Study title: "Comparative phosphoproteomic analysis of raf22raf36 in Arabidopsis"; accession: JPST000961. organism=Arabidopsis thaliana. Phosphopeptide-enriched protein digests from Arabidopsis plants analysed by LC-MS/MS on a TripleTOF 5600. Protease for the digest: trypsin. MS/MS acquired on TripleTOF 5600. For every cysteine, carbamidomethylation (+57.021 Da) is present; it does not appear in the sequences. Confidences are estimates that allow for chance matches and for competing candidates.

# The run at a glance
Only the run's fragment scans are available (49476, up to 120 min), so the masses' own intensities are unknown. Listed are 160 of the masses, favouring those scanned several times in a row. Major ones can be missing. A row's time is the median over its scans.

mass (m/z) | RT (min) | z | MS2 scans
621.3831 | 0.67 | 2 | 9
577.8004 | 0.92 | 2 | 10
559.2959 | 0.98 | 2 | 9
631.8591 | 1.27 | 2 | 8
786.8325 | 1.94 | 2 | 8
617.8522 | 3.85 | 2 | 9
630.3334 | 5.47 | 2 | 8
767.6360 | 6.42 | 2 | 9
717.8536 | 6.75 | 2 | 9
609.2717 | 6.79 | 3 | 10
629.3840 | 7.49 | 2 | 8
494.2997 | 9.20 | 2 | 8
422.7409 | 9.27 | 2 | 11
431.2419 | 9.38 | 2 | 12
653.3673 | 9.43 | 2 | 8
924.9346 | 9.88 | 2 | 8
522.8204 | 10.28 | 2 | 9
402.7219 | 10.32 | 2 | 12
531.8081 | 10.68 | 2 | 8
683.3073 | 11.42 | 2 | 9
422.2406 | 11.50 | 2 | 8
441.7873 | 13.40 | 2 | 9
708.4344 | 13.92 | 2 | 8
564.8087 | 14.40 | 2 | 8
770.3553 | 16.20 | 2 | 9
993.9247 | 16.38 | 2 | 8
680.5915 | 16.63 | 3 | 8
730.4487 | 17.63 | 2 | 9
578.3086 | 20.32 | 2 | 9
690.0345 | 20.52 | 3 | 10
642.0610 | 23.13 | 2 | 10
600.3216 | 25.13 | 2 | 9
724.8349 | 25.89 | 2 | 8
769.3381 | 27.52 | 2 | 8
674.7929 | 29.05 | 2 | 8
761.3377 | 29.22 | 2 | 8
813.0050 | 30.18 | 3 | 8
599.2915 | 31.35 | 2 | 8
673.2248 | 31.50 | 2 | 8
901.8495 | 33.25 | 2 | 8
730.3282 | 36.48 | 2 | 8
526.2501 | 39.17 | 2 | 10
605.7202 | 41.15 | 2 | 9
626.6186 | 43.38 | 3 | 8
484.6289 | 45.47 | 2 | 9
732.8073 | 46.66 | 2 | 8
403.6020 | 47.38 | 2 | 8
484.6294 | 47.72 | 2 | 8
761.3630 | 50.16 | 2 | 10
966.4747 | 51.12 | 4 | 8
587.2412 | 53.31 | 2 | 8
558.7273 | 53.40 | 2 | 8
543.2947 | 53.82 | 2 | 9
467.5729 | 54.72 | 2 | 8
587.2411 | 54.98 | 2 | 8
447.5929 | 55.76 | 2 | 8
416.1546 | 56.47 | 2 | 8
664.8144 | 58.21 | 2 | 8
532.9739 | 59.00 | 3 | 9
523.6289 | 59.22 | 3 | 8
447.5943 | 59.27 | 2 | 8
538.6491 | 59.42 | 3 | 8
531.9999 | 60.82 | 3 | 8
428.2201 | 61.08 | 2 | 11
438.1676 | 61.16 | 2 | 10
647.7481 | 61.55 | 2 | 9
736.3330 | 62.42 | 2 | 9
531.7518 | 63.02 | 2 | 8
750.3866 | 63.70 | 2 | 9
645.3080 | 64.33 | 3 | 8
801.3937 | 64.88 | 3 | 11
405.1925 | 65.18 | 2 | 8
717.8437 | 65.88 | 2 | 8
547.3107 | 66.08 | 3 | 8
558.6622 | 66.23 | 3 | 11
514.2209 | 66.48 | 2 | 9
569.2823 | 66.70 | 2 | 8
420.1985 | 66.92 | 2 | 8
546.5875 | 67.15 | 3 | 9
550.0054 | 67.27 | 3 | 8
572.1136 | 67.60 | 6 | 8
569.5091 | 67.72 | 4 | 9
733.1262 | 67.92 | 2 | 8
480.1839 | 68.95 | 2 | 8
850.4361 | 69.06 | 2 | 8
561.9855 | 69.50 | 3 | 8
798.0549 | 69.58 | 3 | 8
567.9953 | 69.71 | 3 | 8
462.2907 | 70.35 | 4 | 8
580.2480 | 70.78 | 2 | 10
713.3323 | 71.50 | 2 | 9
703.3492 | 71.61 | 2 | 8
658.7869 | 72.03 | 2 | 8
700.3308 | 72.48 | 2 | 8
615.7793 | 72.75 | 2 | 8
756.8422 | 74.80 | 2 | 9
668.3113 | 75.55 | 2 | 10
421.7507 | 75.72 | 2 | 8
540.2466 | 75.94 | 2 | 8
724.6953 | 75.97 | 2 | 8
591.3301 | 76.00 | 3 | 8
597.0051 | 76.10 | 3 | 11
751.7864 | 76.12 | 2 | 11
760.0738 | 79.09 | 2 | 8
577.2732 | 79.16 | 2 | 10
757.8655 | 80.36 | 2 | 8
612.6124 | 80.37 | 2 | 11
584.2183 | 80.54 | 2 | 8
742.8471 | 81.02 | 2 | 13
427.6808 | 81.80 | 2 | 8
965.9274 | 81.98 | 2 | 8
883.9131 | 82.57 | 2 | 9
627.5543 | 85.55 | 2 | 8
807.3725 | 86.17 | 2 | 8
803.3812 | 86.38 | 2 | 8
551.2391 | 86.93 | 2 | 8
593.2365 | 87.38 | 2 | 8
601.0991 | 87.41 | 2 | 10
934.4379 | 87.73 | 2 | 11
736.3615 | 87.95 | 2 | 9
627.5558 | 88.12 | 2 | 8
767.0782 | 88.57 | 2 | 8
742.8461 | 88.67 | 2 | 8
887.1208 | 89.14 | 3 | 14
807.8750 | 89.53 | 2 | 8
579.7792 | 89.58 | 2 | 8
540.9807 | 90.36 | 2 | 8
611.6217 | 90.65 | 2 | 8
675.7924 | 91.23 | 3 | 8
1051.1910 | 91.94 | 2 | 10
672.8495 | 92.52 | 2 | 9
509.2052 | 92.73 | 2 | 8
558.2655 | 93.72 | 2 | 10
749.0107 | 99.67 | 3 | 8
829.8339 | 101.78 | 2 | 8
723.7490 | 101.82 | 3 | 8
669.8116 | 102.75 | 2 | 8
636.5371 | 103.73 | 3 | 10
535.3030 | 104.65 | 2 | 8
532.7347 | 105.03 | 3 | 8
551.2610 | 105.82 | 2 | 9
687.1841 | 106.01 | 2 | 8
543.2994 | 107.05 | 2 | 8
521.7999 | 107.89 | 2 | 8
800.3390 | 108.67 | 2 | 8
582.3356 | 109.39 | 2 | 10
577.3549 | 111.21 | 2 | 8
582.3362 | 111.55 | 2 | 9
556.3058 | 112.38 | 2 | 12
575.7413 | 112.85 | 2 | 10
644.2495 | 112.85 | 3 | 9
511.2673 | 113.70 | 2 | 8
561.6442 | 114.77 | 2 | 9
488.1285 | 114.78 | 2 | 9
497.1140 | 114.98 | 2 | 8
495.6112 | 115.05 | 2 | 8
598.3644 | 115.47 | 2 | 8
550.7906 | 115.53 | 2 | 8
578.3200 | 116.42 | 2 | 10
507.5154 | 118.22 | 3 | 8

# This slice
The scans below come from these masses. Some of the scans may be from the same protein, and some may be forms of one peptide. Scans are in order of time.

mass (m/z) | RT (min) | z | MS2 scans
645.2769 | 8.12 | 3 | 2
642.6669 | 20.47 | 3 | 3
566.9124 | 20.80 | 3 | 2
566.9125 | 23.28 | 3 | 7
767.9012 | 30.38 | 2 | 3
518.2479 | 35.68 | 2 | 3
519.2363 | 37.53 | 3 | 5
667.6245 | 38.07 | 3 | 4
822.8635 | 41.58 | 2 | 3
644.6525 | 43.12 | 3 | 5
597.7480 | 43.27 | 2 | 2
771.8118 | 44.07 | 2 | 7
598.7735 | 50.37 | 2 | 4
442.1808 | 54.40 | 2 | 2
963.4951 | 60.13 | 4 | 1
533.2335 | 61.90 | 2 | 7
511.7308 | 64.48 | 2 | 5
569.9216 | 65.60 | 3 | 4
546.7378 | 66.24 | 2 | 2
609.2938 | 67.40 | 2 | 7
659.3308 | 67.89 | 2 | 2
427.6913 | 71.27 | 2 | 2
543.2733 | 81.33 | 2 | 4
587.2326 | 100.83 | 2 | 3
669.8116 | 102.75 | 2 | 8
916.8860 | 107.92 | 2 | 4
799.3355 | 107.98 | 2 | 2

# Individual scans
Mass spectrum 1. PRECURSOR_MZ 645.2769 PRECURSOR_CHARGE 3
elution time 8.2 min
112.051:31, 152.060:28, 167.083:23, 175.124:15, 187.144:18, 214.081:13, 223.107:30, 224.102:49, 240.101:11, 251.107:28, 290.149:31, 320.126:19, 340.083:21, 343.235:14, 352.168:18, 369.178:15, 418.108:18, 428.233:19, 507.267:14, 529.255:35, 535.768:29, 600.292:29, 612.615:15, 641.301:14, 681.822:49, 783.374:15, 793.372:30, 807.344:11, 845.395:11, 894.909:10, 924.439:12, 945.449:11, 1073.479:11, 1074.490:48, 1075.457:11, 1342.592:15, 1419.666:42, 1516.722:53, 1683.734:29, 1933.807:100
Candidate: SYS[Phospho]PGYEGAAAAAPDRDR (prob. 90%)
Protein: Serine/arginine-rich SC35-like splicing factor SCL30 (SCL30, Q8L3X8)
Ion assignments: y15 at 1516.722; y13^2 at 681.822; y14 at 1419.666; y2 at 290.149; a2 at 223.107; y16-H3PO4^2 at 793.372; y12^2 at 600.292; y11^2 at 535.768; y16 at 1683.734; b2 at 251.107; b3-H3PO4 at 320.126; y3-H2O at 428.233; b3 at 418.108; y7-NH3 at 783.374; parent-H3PO4^3 at 612.615; y10^2 at 507.267; y5-NH3 at 641.301

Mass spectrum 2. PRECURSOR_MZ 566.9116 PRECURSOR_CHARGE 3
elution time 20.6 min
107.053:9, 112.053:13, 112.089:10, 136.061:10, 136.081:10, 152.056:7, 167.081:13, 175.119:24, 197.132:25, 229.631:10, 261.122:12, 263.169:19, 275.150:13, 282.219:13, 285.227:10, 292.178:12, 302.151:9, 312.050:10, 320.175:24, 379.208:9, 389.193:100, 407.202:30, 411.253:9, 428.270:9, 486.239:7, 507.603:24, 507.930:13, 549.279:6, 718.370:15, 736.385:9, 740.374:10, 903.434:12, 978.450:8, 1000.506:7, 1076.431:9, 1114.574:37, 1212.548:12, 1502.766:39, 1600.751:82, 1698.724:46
Candidate: RYS[Phospho]PPYYS[Phospho]PPRR (prob. 90%); alternatively RYSPPY[Phospho]YS[Phospho]PPRR (prob. 5%)
Protein: Serine/arginine-rich SC35-like splicing factor SCL30 (SCL30, Q8L3X8)
Ion assignments, taking the likeliest candidate: b3-H3PO4 at 389.193; parent at 1698.724; y9-H3PO4 at 1114.574; y1 at 175.119; b2 at 320.175; y4^2 at 263.169; y9 at 1212.548; a2 at 292.178; b8-H3PO4 at 1076.431; y6-H3PO4^2 at 379.208; y3-NH3 at 411.253; y3 at 428.270; b4-H3PO4 at 486.239

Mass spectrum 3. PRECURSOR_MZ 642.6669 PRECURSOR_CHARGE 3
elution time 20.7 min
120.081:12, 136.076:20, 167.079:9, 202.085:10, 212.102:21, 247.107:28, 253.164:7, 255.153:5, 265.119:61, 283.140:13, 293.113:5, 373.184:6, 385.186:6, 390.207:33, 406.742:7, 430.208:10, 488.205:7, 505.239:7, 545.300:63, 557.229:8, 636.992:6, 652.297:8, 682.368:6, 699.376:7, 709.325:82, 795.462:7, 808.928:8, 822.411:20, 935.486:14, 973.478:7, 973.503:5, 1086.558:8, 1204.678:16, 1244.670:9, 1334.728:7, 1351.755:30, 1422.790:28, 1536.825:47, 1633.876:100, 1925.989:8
Candidate: EYPNAFIRIIGFDNTR (prob. 99%)
Protein: Ribulose bisphosphate carboxylase small subunit 1A, chloroplastic (RBCS-1A, P10795)
Ion assignments: y14 at 1633.876; y6 at 709.325; y14^3 at 545.300; a2 at 265.119; y13 at 1536.825; y3 at 390.207; y11 at 1351.755; y12 at 1422.790; PN internal at 212.102; Imm-Y at 136.076; y7 at 822.411; y10 at 1204.678; y8 at 935.486; PNA internal at 283.140; Imm-F at 120.081; PNAF internal at 430.208; b5-H2O at 557.229; b9-H2O at 1086.558; y5 at 652.297; y14-NH3^2 at 808.928; parent at 1925.989; b8-H2O at 973.478; y4-NH3 at 488.205; y4 at 505.239; y11-NH3 at 1334.728; parent-NH3^3 at 636.992; y3-NH3 at 373.184; b2 at 293.113

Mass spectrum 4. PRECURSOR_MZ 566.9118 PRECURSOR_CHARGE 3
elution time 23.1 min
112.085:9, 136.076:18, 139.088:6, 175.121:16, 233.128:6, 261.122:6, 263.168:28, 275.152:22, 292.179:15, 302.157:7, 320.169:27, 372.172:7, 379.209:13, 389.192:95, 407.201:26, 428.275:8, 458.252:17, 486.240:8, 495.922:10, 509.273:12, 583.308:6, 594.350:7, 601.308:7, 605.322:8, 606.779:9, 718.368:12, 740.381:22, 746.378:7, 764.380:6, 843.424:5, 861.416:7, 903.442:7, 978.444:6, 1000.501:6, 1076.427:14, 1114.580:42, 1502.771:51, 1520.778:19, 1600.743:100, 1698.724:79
Same precursor as scan 2, but 2 min later. Recurring here: scan 2's b2, y1, y3 and y4^2.
Candidate: RYS[Phospho]PPYYS[Phospho]PPRR (prob. 99%)
Protein: Serine/arginine-rich SC35-like splicing factor SCL30 (SCL30, Q8L3X8)
Ion assignments: b3-H3PO4 at 389.192; parent at 1698.724; y9-H3PO4 at 1114.580; y4^2 at 263.168; b2 at 320.169; Imm-Y at 136.076; y1 at 175.121; a2 at 292.179; b8-H3PO4 at 1076.427; y6-H3PO4^2 at 379.209; y8-H3PO4^2 at 509.273; y9^2 at 606.779; b4-H3PO4 at 486.240; y3 at 428.275; b2-H2O at 302.157; y5-H3PO4 at 594.350; b6-H3PO4 at 746.378; b5-H3PO4 at 583.308

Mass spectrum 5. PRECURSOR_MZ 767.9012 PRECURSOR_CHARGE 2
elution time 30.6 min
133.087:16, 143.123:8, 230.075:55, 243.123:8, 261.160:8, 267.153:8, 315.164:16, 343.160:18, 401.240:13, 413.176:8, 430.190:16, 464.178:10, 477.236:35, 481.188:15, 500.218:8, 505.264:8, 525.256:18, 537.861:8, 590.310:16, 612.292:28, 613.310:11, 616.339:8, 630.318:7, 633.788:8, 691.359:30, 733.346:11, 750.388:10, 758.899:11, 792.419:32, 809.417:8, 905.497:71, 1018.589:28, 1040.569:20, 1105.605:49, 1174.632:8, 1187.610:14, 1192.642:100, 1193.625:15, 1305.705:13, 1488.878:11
Candidate: DNISSIITTIESNK (prob. 99%)
Protein: Eukaryotic translation initiation factor 3 subunit M (F14P3.15, Q8W4A0)
Ion assignments: y11 at 1192.642; y8 at 905.497; b2 at 230.075; y10 at 1105.605; y4 at 477.236; y7 at 792.419; y6 at 691.359; b6-H2O at 612.292; y9 at 1018.589; b10-H2O at 1040.569; b3 at 343.160; a3 at 315.164; b4 at 430.190; y5 at 590.310; b11 at 1187.610; ISSI internal at 401.240; y12 at 1305.705; parent-H2O^2 at 758.899; y2 at 261.160; y11-H2O at 1174.632; b6 at 630.318

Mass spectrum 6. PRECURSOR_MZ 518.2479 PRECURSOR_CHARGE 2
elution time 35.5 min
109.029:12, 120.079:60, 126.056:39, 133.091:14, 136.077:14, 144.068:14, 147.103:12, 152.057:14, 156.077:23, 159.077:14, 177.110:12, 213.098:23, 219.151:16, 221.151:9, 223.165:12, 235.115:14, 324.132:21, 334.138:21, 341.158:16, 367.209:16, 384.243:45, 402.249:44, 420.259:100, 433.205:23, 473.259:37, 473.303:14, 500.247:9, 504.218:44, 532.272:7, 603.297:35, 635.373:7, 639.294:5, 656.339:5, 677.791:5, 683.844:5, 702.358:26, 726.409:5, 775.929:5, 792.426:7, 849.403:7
Candidate: DAFVVYQGH (prob. 99%)
Protein: NADH dehydrogenase [ubiquinone] iron-sulfur protein 1, mitochondrial (EMB1467, Q9FGI6)
Ion assignments: Imm-F at 120.079; y4 at 504.218; y5 at 603.297; y6 at 702.358; b4 at 433.205; y1 at 156.077; y2 at 213.098; b3 at 334.138; y3-NH3 at 324.132; y3 at 341.158; Imm-Y at 136.077; a2 at 159.077; b5 at 532.272

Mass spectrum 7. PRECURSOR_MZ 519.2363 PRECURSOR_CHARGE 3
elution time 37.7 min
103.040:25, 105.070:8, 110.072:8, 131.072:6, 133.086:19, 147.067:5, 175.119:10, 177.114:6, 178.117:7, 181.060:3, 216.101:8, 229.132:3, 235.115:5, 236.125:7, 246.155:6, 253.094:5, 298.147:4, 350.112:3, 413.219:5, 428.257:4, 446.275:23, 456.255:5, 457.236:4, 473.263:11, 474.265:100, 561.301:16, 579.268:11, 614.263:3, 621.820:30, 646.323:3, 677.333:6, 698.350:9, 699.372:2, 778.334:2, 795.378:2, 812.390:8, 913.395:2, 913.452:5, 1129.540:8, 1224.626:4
Candidate: SQLS[Phospho]FTNHDSLAR (prob. 99%)
Protein: Transcription factor bHLH128 (BHLH128, Q8H102)
Ion assignments: y11-H3PO4^2 at 621.820; y4 at 446.275; y5 at 561.301; y1 at 175.119; y6 at 698.350; b2 at 216.101; Imm-H at 110.072; y10-H3PO4 at 1129.540; y7 at 812.390; y2 at 246.155; y8 at 913.452; y4-H2O at 428.257; y8^2 at 457.236; y2-NH3 at 229.132; y10^2 at 614.263; b6-H3PO4 at 646.323; y7-NH3 at 795.378

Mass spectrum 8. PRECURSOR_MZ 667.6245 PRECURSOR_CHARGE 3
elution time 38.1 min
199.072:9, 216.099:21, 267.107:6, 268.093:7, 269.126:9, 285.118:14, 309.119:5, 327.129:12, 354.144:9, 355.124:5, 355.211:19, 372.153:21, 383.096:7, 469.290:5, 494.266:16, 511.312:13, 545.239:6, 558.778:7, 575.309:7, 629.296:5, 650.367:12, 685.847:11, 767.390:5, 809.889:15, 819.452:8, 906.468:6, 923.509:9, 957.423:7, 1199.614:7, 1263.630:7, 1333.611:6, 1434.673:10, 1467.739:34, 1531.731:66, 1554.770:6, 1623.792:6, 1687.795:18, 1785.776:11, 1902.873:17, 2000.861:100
Candidate: TNS[Phospho]SPGNFESPLDRPM[Oxidation]R (prob. 90%)
Protein: Trafficking protein particle complex II-specific subunit 130 homolog (TRS130, F4K0C4)
Ion assignments: parent at 2000.861; y13 at 1531.731; y13-CH4SO at 1467.739; b2 at 216.099; b4-H3PO4 at 372.153; y3-CH4SO at 355.211; y15-H3PO4 at 1687.795; y14^2 at 809.889; b3-H3PO4 at 285.118; y4-CH4SO at 511.312; y15 at 1785.776; y12 at 1434.673; b2-NH3 at 199.072; PGN internal at 269.126; y8-CH4SO at 923.509; b3 at 383.096; y9^2 at 558.778; y10 at 1263.630; y10-CH4SO at 1199.614; y4 at 575.309; PGNFE internal at 545.239; y14-CH4SO at 1554.770

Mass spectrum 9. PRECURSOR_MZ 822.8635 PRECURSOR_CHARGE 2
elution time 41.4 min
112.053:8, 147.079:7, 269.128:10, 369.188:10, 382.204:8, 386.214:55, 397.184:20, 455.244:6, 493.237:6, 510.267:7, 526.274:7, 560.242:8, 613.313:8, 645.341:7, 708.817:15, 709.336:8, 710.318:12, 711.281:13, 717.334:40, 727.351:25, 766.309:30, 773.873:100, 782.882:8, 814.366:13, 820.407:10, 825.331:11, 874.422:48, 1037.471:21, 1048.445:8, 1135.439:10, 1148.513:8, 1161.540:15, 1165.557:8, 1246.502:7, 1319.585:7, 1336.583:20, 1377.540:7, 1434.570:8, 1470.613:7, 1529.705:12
Candidate: IPGNQYFNSAS[Phospho]PNR (prob. 99%)
Protein: HnRNP-like protein (At4g26650, Q9SU99)
Ion assignments: parent-H3PO4^2 at 773.873; y3 at 386.214; y8-H3PO4 at 874.422; y13-H3PO4^2 at 717.334; y13^2 at 766.309; y7-H3PO4 at 727.351; y9-H3PO4 at 1037.471; PGNQ internal at 397.184; y12-H3PO4 at 1336.583; b11-H3PO4 at 1161.540; y6 at 711.281; y7 at 825.331; y9 at 1135.439; y3-NH3 at 369.188; b7 at 820.407; y10-H3PO4 at 1165.557; b4 at 382.204; y6-H3PO4 at 613.313; y12 at 1434.570; PGNQY internal at 560.242; b5 at 510.267; y5-H3PO4 at 526.274; y10-NH3 at 1246.502; y11 at 1377.540; b13 at 1470.613; y4-H3PO4 at 455.244; b5-NH3 at 493.237

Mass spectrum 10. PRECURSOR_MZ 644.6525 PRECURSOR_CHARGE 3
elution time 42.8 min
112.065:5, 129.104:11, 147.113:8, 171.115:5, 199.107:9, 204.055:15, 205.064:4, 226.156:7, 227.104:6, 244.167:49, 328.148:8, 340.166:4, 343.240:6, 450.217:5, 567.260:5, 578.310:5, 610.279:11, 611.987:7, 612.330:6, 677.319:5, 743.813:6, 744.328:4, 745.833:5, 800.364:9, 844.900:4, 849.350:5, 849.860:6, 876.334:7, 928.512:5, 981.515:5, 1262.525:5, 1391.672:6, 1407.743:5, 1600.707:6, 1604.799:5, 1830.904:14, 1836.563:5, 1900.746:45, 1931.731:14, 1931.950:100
Candidate: TPEVNS[Phospho]PAKEEIDVVPK (prob. 98%)
Protein: DEK domain-containing chromatin-associated protein 2 (DEK2, Q84JB7)
Ion assignments: parent at 1931.950; y2 at 244.167; y16 at 1830.904; b6-H3PO4 at 610.279; y1-H2O at 129.104; b2 at 199.107; y1 at 147.113; b3 at 328.148; parent-H3PO4^3 at 611.987; b8 at 876.334; y2-H2O at 226.156; y12 at 1391.672; y3 at 343.240; a2 at 171.115; y8 at 928.512; b13^2 at 745.833; y14 at 1604.799; b11 at 1262.525; y13-H3PO4 at 1407.743; b15^2 at 844.900

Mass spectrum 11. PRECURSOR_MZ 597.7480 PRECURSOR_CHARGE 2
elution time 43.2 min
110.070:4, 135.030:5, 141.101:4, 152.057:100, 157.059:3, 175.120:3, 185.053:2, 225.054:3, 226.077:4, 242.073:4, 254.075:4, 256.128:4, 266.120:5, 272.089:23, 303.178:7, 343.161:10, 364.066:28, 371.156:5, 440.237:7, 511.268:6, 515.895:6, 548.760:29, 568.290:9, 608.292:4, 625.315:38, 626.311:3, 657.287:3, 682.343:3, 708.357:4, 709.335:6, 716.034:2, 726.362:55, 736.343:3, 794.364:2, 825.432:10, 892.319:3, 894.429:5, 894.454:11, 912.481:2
Candidate: S[Phospho]DSVTGGAHQR (prob. 55%); alternatively SDS[Phospho]VTGGAHQR (prob. 40%)
Protein: Protein CROWDED NUCLEI 1 (CRWN1, F4HRT5)
Ion assignments, taking the likeliest candidate: y7 at 726.362; y6 at 625.315; parent-H3PO4^2 at 548.760; b3-H3PO4 at 272.089; y9-H2O at 894.454; y8 at 825.432; y5 at 568.290; y2 at 303.178; y3 at 440.237; y7-NH3 at 709.335; y4 at 511.268; b4-H3PO4 at 371.156; y6-NH3 at 608.292; y7-H2O at 708.357; Imm-H at 110.070; y1 at 175.120; b8-H3PO4 at 657.287; b9 at 892.319; b2-H3PO4 at 185.053

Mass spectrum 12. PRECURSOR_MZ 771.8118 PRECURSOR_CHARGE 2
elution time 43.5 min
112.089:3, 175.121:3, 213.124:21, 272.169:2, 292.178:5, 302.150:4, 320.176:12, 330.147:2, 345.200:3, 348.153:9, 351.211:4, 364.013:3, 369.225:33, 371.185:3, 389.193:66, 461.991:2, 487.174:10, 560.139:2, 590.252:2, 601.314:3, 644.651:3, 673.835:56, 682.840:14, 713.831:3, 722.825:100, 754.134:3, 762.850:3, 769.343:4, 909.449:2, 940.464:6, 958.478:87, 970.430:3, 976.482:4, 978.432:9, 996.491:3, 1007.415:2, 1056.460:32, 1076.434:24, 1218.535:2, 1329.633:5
Relative to scan 2, this peptide measures about 156.10 Da lighter. The peaks in common include scan 2's b2 and y1. Shifted by that mass: scan 2's y3 to 272.169 (y2 here), y9 to 1056.460 (y8 here).
Candidate: RYS[Phospho]PPYYS[Phospho]PPR (prob. 99%)
Protein: Serine/arginine-rich SC35-like splicing factor SCL30 (SCL30, Q8L3X8)
Ion assignments: parent-H3PO4^2 at 722.825; y8-H3PO4 at 958.478; b3-H3PO4 at 389.193; y3 at 369.225; y8 at 1056.460; b8-H3PO4 at 1076.434; b2 at 320.176; b3 at 487.174; a2 at 292.178; y5-H3PO4 at 601.314; y1 at 175.121; Imm-R-NH3 at 112.089; b7-H3PO4 at 909.449; b7 at 1007.415; y2 at 272.169

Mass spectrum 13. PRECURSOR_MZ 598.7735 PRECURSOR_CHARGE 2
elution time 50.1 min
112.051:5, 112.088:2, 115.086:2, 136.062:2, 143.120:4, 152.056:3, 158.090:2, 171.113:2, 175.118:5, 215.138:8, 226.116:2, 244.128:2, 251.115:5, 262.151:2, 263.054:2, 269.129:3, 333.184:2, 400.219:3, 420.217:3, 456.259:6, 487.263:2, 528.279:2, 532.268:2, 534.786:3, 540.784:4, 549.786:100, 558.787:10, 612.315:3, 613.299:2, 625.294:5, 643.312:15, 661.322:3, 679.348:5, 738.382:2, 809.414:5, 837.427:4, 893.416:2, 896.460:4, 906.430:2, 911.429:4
Candidate: AVERPGS[Phospho]SASR (prob. 95%)
Protein: Eukaryotic translation initiation factor 4B2 (EIF4B2, Q9SAD7)
Ion assignments: parent-H3PO4^2 at 549.786; y7-H3PO4 at 643.312; b4 at 456.259; y1 at 175.118; b7-H3PO4 at 679.348; b9-H3PO4 at 837.427; a2 at 143.120; y8-H3PO4^2 at 400.219; y4 at 420.217; y2 at 262.151; y1-NH3 at 158.090; b2 at 171.113; y3 at 333.184

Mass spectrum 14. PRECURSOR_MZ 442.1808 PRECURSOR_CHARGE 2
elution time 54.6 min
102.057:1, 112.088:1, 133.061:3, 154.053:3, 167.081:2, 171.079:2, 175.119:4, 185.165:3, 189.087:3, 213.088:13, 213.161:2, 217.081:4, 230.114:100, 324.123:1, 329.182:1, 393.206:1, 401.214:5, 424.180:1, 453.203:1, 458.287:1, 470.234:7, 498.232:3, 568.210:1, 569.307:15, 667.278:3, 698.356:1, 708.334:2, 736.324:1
Candidate: SEVS[Phospho]PER (prob. 99%)
Protein: Putative WEB family protein At1g65010, chloroplastic (At1g65010, F4I8B9)
Ion assignments: y5-H3PO4 at 569.307; y4-H3PO4 at 470.234; y3 at 401.214; y1 at 175.119; b2 at 217.081; a2 at 189.087; y5 at 667.278; Imm-R-NH3 at 112.088; y4 at 568.210

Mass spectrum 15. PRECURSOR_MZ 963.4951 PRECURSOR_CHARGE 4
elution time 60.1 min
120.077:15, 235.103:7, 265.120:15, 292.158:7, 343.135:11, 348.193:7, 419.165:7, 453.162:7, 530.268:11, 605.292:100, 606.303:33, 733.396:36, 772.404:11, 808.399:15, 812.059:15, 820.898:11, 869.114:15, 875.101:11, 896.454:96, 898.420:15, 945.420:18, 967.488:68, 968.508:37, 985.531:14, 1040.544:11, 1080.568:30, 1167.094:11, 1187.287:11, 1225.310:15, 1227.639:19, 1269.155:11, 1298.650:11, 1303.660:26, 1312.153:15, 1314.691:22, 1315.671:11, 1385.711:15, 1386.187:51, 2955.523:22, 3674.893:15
Candidate: EYPNAFIRIIGFDNTRQVQCISFIAYKPPSFTG at M+1 (prob. 85%)
Protein: Ribulose bisphosphate carboxylase small subunit 1A, chloroplastic (RBCS-1A, P10795)
Ion assignments: y6 at 605.292; y8 at 896.454; y9 at 967.488; y7 at 733.396; y10 at 1080.568; b22-NH3^2 at 1303.660; y12 at 1314.691; y11 at 1227.639; b20^3 at 808.399; b23^2 at 1385.711; a2 at 265.120; b31^3 at 1225.310; b22^2 at 1312.153; b22^3 at 875.101; ISF internal at 348.193

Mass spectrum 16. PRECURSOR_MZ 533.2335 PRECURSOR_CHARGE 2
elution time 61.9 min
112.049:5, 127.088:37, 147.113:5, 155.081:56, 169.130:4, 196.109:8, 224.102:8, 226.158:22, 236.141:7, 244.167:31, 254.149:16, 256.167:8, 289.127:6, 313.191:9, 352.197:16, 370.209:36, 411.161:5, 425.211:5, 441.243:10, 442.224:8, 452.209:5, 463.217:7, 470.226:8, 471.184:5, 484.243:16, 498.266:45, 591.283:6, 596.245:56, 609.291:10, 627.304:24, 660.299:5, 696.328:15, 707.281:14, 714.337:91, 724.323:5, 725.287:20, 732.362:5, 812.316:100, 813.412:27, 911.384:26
Candidate: GPVSEGAGS[Phospho]PK (prob. 99%)
Protein: Guanine nucleotide exchange factor SPIKE 1 (SPK1, Q8SAB7)
Ion assignments: y8 at 812.316; y8-H3PO4 at 714.337; b2 at 155.081; y6 at 596.245; y6-H3PO4 at 498.266; a2 at 127.088; y4-H3PO4 at 370.209; y2 at 244.167; y9-H3PO4 at 813.412; y9 at 911.384; y7-H3PO4 at 627.304; a3 at 226.158; y7 at 725.287; b3 at 254.149; parent-H3PO4^2 at 484.243; y7-H2O at 707.281; y5-H3PO4 at 441.243; y3-H3PO4 at 313.191; b5 at 470.226; b3-H2O at 236.141; y1 at 147.113; b9-H3PO4 at 724.323; y3 at 411.161; b5-H2O at 452.209

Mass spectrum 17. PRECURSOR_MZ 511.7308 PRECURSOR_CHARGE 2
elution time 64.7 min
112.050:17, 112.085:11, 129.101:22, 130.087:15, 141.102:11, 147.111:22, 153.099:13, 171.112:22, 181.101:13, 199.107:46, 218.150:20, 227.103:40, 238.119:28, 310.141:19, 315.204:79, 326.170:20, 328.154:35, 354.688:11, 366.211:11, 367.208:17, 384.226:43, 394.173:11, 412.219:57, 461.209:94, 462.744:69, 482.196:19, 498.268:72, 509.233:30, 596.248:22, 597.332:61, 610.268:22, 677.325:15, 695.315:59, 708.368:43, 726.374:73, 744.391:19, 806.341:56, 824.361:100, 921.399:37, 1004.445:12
Compared with scan 10, this peptide measures about 909.49 Da lighter. Recurring here: scan 10's b2, b3 and y1. Moved by the same mass: that scan's y14 to 695.315 (y6 here), y16 to 921.399 (y8 here).
Candidate: TPEVNS[Phospho]PAK (prob. 99%)
Protein: DEK domain-containing chromatin-associated protein 2 (DEK2, Q84JB7)
Ion assignments: y7 at 824.361; y8^2 at 461.209; y3 at 315.204; y7-H3PO4 at 726.374; y5-H3PO4 at 498.268; parent-H3PO4^2 at 462.744; y6-H3PO4 at 597.332; y6 at 695.315; y8-H3PO4^2 at 412.219; y7-H2O at 806.341; b2 at 199.107; y4-H3PO4 at 384.226; PE internal at 227.103; y8 at 921.399; b3 at 328.154; y5 at 596.248; y1-H2O at 129.101; y1 at 147.111; a2 at 171.112; PEV internal at 326.170; y2 at 218.150; b3-H2O at 310.141; y4 at 482.196; y1-NH3 at 130.087; b2-H2O at 181.101

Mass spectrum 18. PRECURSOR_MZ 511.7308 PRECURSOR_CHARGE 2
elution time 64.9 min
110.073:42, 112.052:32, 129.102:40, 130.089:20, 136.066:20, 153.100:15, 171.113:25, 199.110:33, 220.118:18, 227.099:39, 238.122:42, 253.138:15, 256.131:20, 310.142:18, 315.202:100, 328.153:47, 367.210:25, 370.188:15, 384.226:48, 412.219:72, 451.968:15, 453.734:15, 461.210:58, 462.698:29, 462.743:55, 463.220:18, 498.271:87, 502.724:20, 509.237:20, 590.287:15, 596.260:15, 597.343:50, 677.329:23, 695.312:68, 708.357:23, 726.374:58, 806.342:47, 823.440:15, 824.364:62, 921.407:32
The same precursor as scan 17 and at about the same time. The peaks in common include scan 17's b2, b3, y3, y6, y7, y8 and y8^2.
Candidate: TPEVNS[Phospho]PAK (prob. 99%)
Protein: DEK domain-containing chromatin-associated protein 2 (DEK2, Q84JB7)
Ion assignments: y3 at 315.202; y5-H3PO4 at 498.271; y8-H3PO4^2 at 412.219; y6 at 695.312; y7 at 824.364; y8^2 at 461.210; y7-H3PO4 at 726.374; parent-H3PO4^2 at 462.743; y6-H3PO4 at 597.343; y4-H3PO4 at 384.226; b3 at 328.153; y7-H2O at 806.342; y1-H2O at 129.102; b2 at 199.110; y8 at 921.407; a2 at 171.113; y1-NH3 at 130.089; parent-H2O^2 at 502.724; b3-H2O at 310.142; y8-H3PO4 at 823.440

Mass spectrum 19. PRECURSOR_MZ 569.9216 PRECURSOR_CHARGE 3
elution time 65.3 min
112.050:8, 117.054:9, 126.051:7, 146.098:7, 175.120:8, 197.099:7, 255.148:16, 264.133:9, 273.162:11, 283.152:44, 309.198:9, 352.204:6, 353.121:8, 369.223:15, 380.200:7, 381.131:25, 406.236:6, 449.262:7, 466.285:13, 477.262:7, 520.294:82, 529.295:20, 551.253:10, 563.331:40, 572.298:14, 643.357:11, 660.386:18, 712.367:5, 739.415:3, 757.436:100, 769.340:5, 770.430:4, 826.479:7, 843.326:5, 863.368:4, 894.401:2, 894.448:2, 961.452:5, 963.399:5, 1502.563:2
Candidate: GY[Phospho]GGRGRS[Phospho]PPPPPPR (prob. 99%)
Protein: Serine/arginine-rich SC35-like splicing factor SCL30 (SCL30, Q8L3X8)
Ion assignments: y7 at 757.436; y10-H3PO4^2 at 520.294; y5 at 563.331; GRS[Phospho] internal at 381.131; y6 at 660.386; y2-NH3 at 255.148; y3 at 369.223; y4 at 466.285; y6-NH3 at 643.357; y1 at 175.120; y3-NH3 at 352.204

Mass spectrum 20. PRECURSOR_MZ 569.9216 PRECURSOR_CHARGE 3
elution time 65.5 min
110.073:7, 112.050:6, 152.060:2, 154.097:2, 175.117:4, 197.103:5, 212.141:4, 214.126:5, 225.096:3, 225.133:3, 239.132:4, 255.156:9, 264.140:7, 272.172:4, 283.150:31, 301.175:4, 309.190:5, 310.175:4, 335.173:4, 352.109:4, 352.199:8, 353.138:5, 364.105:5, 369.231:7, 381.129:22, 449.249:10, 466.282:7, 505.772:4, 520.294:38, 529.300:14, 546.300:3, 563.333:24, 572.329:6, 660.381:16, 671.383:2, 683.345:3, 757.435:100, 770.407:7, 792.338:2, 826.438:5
Same precursor as scan 19 and at about the same time. The peaks in common include scan 19's y1, y3, y4, y5, y6 and y7.
Candidate: GY[Phospho]GGRGRS[Phospho]PPPPPPR (prob. 99%)
Protein: Serine/arginine-rich SC35-like splicing factor SCL30 (SCL30, Q8L3X8)
Ion assignments: y7 at 757.435; y10-H3PO4^2 at 520.294; y5 at 563.333; GRS[Phospho] internal at 381.129; y6 at 660.381; y4-NH3 at 449.249; y3-NH3 at 352.199; y4 at 466.282; y3 at 369.231; y1 at 175.117; y2 at 272.172; y5-NH3 at 546.300; y4-NH3^2 at 225.133

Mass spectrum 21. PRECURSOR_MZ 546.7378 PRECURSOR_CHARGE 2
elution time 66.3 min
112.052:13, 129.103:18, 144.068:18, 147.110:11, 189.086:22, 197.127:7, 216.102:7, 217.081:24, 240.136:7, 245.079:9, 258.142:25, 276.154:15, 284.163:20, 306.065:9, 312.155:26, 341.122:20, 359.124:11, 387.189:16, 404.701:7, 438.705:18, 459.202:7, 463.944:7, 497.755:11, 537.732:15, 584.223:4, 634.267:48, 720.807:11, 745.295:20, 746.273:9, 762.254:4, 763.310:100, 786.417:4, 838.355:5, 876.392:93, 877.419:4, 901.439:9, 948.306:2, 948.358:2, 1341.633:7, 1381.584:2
Candidate: DTLENDEEK (prob. 99%)
Protein: Chaperonin 60 subunit beta 2, chloroplastic (CPN60B2, Q9LJE4)
Ion assignments: y6 at 763.310; y7 at 876.392; y5 at 634.267; b3-H2O at 312.155; y2-H2O at 258.142; b2 at 217.081; a2 at 189.086; y6-H2O at 745.295; y1-H2O at 129.103; y7^2 at 438.705; y3-H2O at 387.189; y2 at 276.154; parent-H2O^2 at 537.732; y6-NH3 at 746.273; b4 at 459.202

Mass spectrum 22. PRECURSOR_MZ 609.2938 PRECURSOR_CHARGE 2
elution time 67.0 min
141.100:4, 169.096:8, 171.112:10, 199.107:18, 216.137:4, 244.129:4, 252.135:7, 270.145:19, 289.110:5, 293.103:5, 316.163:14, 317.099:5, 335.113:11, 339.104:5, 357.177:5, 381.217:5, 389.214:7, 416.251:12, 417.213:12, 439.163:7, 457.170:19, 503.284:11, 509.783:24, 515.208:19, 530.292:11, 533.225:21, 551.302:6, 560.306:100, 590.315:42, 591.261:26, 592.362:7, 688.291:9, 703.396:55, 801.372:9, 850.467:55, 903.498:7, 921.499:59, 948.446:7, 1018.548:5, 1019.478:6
Candidate: TPAFLSSSLS[Phospho]K (prob. 85%); alternatively TPAFLSSS[Phospho]LSK (prob. 10%)
Protein: ADP-ribosylation factor GTPase-activating protein AGD12 (AGD12, Q9FVJ3)
Ion assignments, taking the likeliest candidate: parent-H3PO4^2 at 560.306; y9-H3PO4 at 921.499; y7-H3PO4 at 703.396; y8-H3PO4 at 850.467; y6-H3PO4 at 590.315; y10-H3PO4^2 at 509.783; b3 at 270.145; b2 at 199.107; PAF internal at 316.163; y4-H3PO4 at 416.251; b4 at 417.213; b5 at 530.292; y5-H3PO4 at 503.284; a2 at 171.112; y7 at 801.372; y6 at 688.291; PA internal at 169.096; b3-H2O at 252.135; y8 at 948.446; y9 at 1019.478; y10-H3PO4 at 1018.548; y2-H3PO4 at 216.137

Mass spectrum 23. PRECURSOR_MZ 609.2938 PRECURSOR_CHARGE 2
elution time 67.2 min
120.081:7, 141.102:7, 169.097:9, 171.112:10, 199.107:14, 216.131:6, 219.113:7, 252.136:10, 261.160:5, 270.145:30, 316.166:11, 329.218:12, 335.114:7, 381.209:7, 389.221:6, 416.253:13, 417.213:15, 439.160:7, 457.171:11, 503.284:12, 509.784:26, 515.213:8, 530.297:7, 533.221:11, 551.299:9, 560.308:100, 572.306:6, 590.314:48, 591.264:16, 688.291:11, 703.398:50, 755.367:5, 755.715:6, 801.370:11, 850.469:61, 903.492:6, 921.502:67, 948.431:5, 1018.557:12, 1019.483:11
The same precursor as scan 22 and at about the same time. Shared peaks include scan 22's b2, b3, b4, b5, y6, y7 and y9.
Candidate: TPAFLSSSLS[Phospho]K (prob. 98%)
Protein: ADP-ribosylation factor GTPase-activating protein AGD12 (AGD12, Q9FVJ3)
Ion assignments: parent-H3PO4^2 at 560.308; y9-H3PO4 at 921.502; y8-H3PO4 at 850.469; y7-H3PO4 at 703.398; y6-H3PO4 at 590.314; b3 at 270.145; y10-H3PO4^2 at 509.784; b4 at 417.213; b2 at 199.107; y4-H3PO4 at 416.253; y5-H3PO4 at 503.284; y10-H3PO4 at 1018.557; y3-H3PO4 at 329.218; PAF internal at 316.166; y6 at 688.291; y7 at 801.370; y9 at 1019.483; a2 at 171.112; b3-H2O at 252.136; PA internal at 169.097; AF internal at 219.113; PA-CO internal at 141.102; Imm-F at 120.081; b5 at 530.297; y2-H3PO4 at 216.131; a4 at 389.221; FL internal at 261.160

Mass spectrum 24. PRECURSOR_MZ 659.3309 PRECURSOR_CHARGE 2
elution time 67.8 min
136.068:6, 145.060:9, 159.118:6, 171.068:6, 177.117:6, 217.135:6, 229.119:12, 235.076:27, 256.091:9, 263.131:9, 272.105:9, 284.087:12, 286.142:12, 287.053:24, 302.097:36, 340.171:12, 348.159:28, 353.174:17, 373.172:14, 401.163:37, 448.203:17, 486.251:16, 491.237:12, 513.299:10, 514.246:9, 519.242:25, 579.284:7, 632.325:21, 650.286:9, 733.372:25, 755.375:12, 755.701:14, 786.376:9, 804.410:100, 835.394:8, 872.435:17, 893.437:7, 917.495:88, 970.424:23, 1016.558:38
Candidate: N[Deamidated]GEVIATIAEGDK (prob. 95%)
Protein: Aldehyde dehydrogenase family 2 member C4 (ALDH2C4, Q56YU0)
Ion assignments: y8 at 804.410; y9 at 917.495; y10 at 1016.558; b4 at 401.163; b3 at 302.097; y5 at 519.242; y7 at 733.372; y6 at 632.325; y4 at 448.203; a4 at 373.172; EV internal at 229.119; GEV internal at 286.142; b3-H2O at 284.087; a2 at 145.060; b5 at 514.246

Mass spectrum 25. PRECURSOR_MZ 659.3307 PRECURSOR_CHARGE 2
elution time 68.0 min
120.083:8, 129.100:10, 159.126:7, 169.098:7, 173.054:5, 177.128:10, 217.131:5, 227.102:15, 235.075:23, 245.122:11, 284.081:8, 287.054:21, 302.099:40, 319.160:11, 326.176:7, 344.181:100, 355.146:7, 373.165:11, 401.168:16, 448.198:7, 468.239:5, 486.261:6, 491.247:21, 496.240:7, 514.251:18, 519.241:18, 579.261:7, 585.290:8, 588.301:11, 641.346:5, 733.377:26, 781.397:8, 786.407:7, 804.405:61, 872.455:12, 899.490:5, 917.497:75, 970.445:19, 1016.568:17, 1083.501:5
Same precursor as scan 24 and at about the same time. The peaks in common include scan 24's b4, b5, y4, y5, y7, y8, y9 and y10.
Candidate: N[Deamidated]GEVIATIAEGDK (prob. 98%)
Protein: Aldehyde dehydrogenase family 2 member C4 (ALDH2C4, Q56YU0)
Ion assignments: y9 at 917.497; y8 at 804.405; b3 at 302.099; y7 at 733.377; b5 at 514.251; y5 at 519.241; y10 at 1016.568; b4 at 401.168; y3 at 319.160; b6 at 585.290; b8-H2O at 781.397; y4 at 448.198; b5-H2O at 496.240; y8-H2O at 786.407; b2 at 173.054; y9-H2O at 899.490

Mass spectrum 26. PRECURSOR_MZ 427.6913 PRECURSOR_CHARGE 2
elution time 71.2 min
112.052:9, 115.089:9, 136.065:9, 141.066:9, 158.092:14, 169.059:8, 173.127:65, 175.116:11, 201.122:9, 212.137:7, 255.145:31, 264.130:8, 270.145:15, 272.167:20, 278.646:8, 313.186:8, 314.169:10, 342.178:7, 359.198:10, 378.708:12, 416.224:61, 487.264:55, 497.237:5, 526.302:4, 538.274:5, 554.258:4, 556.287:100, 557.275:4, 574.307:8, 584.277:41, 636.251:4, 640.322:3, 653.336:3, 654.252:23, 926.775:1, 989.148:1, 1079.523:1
Candidate: SLS[Phospho]AGSPR (prob. 99%)
Protein: hypothetical protein (At2g38790, A0A7G2EFI2)
Ion assignments: y6-H3PO4 at 556.287; a2 at 173.127; y4 at 416.224; y5 at 487.264; y2-NH3 at 255.145; y6 at 654.252; y2 at 272.167; b3-H3PO4 at 270.145; y1-NH3 at 158.092; parent-H3PO4^2 at 378.708; y1 at 175.116; y3 at 359.198; b2 at 201.122; y6-H3PO4^2 at 278.646; y3-NH3 at 342.178; y6-H2O at 636.251

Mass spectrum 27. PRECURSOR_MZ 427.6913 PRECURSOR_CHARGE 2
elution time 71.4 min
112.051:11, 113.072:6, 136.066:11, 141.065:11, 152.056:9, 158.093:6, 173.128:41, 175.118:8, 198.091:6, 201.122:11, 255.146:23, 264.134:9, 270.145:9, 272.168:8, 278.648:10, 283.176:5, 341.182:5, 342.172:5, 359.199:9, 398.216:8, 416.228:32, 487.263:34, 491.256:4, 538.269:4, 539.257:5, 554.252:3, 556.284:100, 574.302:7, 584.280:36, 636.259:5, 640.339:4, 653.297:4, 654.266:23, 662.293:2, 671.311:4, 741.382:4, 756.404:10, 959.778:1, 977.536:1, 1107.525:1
Same precursor as scan 26 and at about the same time. The peaks in common include scan 26's b2, y1, y2, y3, y4, y5 and y6.
Candidate: SLS[Phospho]AGSPR (prob. 99%)
Protein: hypothetical protein (At2g38790, A0A7G2EFI2)
Ion assignments: y6-H3PO4 at 556.284; a2 at 173.128; y5 at 487.263; y4 at 416.228; y6 at 654.266; y2-NH3 at 255.146; b2 at 201.122; y6-H3PO4^2 at 278.648; b3-H3PO4 at 270.145; y3 at 359.199; y1 at 175.118; y2 at 272.168; y4-H2O at 398.216; y1-NH3 at 158.093; b4-H3PO4 at 341.182; y3-NH3 at 342.172; y6-H2O at 636.259

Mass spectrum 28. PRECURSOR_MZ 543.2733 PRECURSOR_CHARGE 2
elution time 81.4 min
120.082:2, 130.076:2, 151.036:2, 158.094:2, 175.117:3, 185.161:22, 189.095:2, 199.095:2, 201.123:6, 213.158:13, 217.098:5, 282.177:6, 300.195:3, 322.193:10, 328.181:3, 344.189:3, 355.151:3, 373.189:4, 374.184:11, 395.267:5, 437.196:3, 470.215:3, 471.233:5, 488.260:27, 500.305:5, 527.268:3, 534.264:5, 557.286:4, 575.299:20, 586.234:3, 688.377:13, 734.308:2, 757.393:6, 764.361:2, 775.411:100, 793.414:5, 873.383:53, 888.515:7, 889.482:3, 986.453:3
Candidate: VLSLSPS[Phospho]FR (prob. 98%)
Protein: Probable alpha,alpha-trehalose-phosphate synthase [UDP-forming] 8 (TPS8, Q0WUI9) (or a close relative)
Ion assignments: y7-H3PO4 at 775.411; y7 at 873.383; y4-H3PO4 at 488.260; y5-H3PO4 at 575.299; y6-H3PO4 at 688.377; b2 at 213.158; y2 at 322.193; b3-H2O at 282.177; LS internal at 201.123; b4-H2O at 395.267; b5 at 500.305; parent-H2O^2 at 534.264; y1 at 175.117; b3 at 300.195; y7^2 at 437.196; y4 at 586.234; y8 at 986.453; Imm-F at 120.082; y1-NH3 at 158.094; b7 at 764.361

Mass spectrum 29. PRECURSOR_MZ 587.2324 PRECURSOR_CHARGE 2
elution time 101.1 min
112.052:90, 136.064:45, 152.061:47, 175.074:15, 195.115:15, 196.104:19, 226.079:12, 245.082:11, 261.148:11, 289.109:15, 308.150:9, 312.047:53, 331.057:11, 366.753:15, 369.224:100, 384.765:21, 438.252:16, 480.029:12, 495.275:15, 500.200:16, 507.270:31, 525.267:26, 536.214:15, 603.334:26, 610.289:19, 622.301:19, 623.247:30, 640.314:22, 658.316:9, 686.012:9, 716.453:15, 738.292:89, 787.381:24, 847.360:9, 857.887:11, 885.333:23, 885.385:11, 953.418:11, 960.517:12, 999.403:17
Candidate: SSNFDSS[Phospho]PPR (prob. 95%)
Protein: At1g31870 (BUD13, Q9C6S8)
Ion assignments: y3 at 369.224; y6 at 738.292; y5 at 623.247; y7-H3PO4 at 787.381; y7 at 885.333; y6-H3PO4 at 640.314; y8 at 999.403; y8^2 at 500.200; y4-H3PO4 at 438.252; b2 at 175.074; b3 at 289.109; y4 at 536.214

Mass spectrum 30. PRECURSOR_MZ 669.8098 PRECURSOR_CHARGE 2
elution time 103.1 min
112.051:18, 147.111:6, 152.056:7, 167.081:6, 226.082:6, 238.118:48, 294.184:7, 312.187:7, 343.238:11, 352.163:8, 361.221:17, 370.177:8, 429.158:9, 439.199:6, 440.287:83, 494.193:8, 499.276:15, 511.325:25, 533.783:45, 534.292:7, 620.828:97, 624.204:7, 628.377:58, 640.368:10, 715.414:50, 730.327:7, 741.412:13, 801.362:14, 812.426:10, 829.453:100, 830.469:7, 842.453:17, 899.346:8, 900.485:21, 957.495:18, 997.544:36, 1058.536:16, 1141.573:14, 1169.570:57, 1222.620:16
Candidate: SSS[Phospho]PANSPAVSVR (prob. 90%); alternatively S[Phospho]SSPANSPAVSVR (prob. 5%)
Protein: Uncharacterized protein T31B5_80 (T31B5_80, Q9LYV0)
Ion assignments, taking the likeliest candidate: y8 at 829.453; y6 at 628.377; y7 at 715.414; y11-H3PO4^2 at 533.783; y10 at 997.544; y9 at 900.485; y3 at 361.221; y10^2 at 499.276; y8-NH3 at 812.426; b6 at 624.204

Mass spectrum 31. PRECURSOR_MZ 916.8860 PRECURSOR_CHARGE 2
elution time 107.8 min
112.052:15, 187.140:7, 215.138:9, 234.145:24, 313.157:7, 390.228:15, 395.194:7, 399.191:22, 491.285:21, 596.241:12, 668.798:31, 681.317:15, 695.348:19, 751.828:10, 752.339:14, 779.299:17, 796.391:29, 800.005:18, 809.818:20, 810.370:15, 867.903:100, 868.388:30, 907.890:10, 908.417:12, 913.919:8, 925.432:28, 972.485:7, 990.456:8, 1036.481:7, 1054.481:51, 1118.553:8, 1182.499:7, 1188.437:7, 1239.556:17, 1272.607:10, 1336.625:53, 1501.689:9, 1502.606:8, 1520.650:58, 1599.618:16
Candidate: TIDS[Phospho]PGQEETGM[Oxidation]TGVSK (prob. 99%)
Protein: Transcription factor Pur-alpha 1 (PURA1, Q9SKZ1)
Ion assignments: parent-H3PO4^2 at 867.903; y15-H3PO4 at 1520.650; y13 at 1336.625; y10 at 1054.481; y13^2 at 668.798; y8 at 796.391; y9 at 925.432; y2 at 234.145; b4-H3PO4 at 399.191; y5 at 491.285; y15^2 at 809.818; y7 at 695.348; b7 at 779.299; y12 at 1239.556; b15 at 1599.618; b7-H3PO4 at 681.317; y4 at 390.228; b8-H3PO4 at 810.370; y9-NH3 at 908.417; y13-CH4SO at 1272.607; parent-H2O^2 at 907.890; b2 at 215.138; y10-H2O at 1036.481

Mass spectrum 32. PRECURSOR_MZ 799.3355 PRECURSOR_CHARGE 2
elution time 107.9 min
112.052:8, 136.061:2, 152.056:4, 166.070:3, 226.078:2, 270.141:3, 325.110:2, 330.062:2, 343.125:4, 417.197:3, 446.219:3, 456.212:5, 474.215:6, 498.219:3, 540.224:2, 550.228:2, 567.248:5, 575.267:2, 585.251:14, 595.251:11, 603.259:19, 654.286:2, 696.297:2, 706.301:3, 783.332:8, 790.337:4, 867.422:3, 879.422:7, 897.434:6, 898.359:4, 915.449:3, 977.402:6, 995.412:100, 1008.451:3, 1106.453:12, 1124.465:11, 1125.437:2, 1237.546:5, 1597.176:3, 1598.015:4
Candidate: GESSLEPDSTPSS[Phospho]PK (prob. 95%)
Protein: Lysine-specific demethylase JMJ14 (JMJ14, Q8GUI6)
Ion assignments: y9 at 995.412; b6 at 603.259; b6-H2O at 585.251; y10-H2O at 1106.453; y5 at 595.251; y10 at 1124.465; y7 at 783.332; y9-H3PO4 at 897.434; y9-H2O at 977.402; b5 at 474.215; b5-H2O at 456.212; y11 at 1237.546; y8 at 898.359; b4-H2O at 343.125; parent-H2O^2 at 790.337; PDSTP internal at 498.219; y13^2 at 706.301; ESSL internal at 417.197; a6 at 575.267; y12-NH3^2 at 654.286; y6 at 696.297

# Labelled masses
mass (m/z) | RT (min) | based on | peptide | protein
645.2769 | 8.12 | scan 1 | SYS[Phospho]PGYEGAAAAAPDRDR | SCL30
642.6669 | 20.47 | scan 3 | EYPNAFIRIIGFDNTR | RBCS-1A
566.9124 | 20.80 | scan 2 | RYS[Phospho]PPYYS[Phospho]PPRR (site uncertain) | SCL30
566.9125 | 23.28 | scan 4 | RYS[Phospho]PPYYS[Phospho]PPRR | SCL30
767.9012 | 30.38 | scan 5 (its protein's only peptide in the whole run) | DNISSIITTIESNK | F14P3.15 (rests on one peptide)
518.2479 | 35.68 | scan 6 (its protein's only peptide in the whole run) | DAFVVYQGH | EMB1467 (rests on one peptide)
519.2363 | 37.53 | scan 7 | SQLS[Phospho]FTNHDSLAR | BHLH128
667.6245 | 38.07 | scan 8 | TNS[Phospho]SPGNFESPLDRPM[Oxidation]R | TRS130
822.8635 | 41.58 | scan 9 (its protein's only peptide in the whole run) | IPGNQYFNSAS[Phospho]PNR | HnRNP-like protein (Q9SU99) (rests on one peptide)
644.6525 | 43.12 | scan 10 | TPEVNS[Phospho]PAKEEIDVVPK | DEK2
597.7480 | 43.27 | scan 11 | S[Phospho]DSVTGGAHQR (site uncertain) | CRWN1
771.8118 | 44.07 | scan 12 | RYS[Phospho]PPYYS[Phospho]PPR | SCL30
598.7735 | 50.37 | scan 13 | AVERPGS[Phospho]SASR | EIF4B2
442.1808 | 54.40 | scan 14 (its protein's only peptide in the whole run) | SEVS[Phospho]PER | At1g65010 (rests on one peptide)
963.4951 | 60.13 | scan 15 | EYPNAFIRIIGFDNTRQVQCISFIAYKPPSFTG at M+1 | RBCS-1A
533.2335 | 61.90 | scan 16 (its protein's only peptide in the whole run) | GPVSEGAGS[Phospho]PK | SPK1 (rests on one peptide)
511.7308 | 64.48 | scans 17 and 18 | TPEVNS[Phospho]PAK | DEK2
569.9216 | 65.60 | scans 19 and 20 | GY[Phospho]GGRGRS[Phospho]PPPPPPR | SCL30
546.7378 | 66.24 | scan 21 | DTLENDEEK | CPN60B2
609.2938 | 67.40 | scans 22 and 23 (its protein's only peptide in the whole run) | TPAFLSSSLS[Phospho]K | AGD12 (rests on one peptide)
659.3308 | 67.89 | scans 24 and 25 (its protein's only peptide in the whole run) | N[Deamidated]GEVIATIAEGDK | ALDH2C4 (rests on one peptide)
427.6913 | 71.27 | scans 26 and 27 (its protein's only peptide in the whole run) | SLS[Phospho]AGSPR | hypothetical protein (A0A7G2EFI2) (rests on one peptide)
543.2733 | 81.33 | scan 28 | VLSLSPS[Phospho]FR | TPS8 (or a close relative)
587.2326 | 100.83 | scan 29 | SSNFDSS[Phospho]PPR | BUD13
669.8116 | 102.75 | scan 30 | SSS[Phospho]PANSPAVSVR (site uncertain) | Uncharacterized protein T31B5_80 (Q9LYV0)
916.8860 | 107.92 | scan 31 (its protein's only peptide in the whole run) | TIDS[Phospho]PGQEETGM[Oxidation]TGVSK | PURA1 (rests on one peptide)
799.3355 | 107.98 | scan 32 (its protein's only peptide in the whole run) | GESSLEPDSTPSS[Phospho]PK | JMJ14 (rests on one peptide)

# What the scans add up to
- Scans 1, 2, 4, 12, 19 and 20: 4 peptides of Serine/arginine-rich SC35-like splicing factor SCL30 (SCL30, Q8L3X8). These scans cover residues 3-29 and 204-221 of its 262 residues.
- Scans 3 and 15: 2 peptides of Ribulose bisphosphate carboxylase small subunit 1A, chloroplastic (RBCS-1A, P10795). These scans cover residues 148-180 of its 180 residues.
- Scans 10, 17 and 18: 2 peptides of DEK domain-containing chromatin-associated protein 2 (DEK2, Q84JB7). These scans cover residues 10-26 of its 530 residues.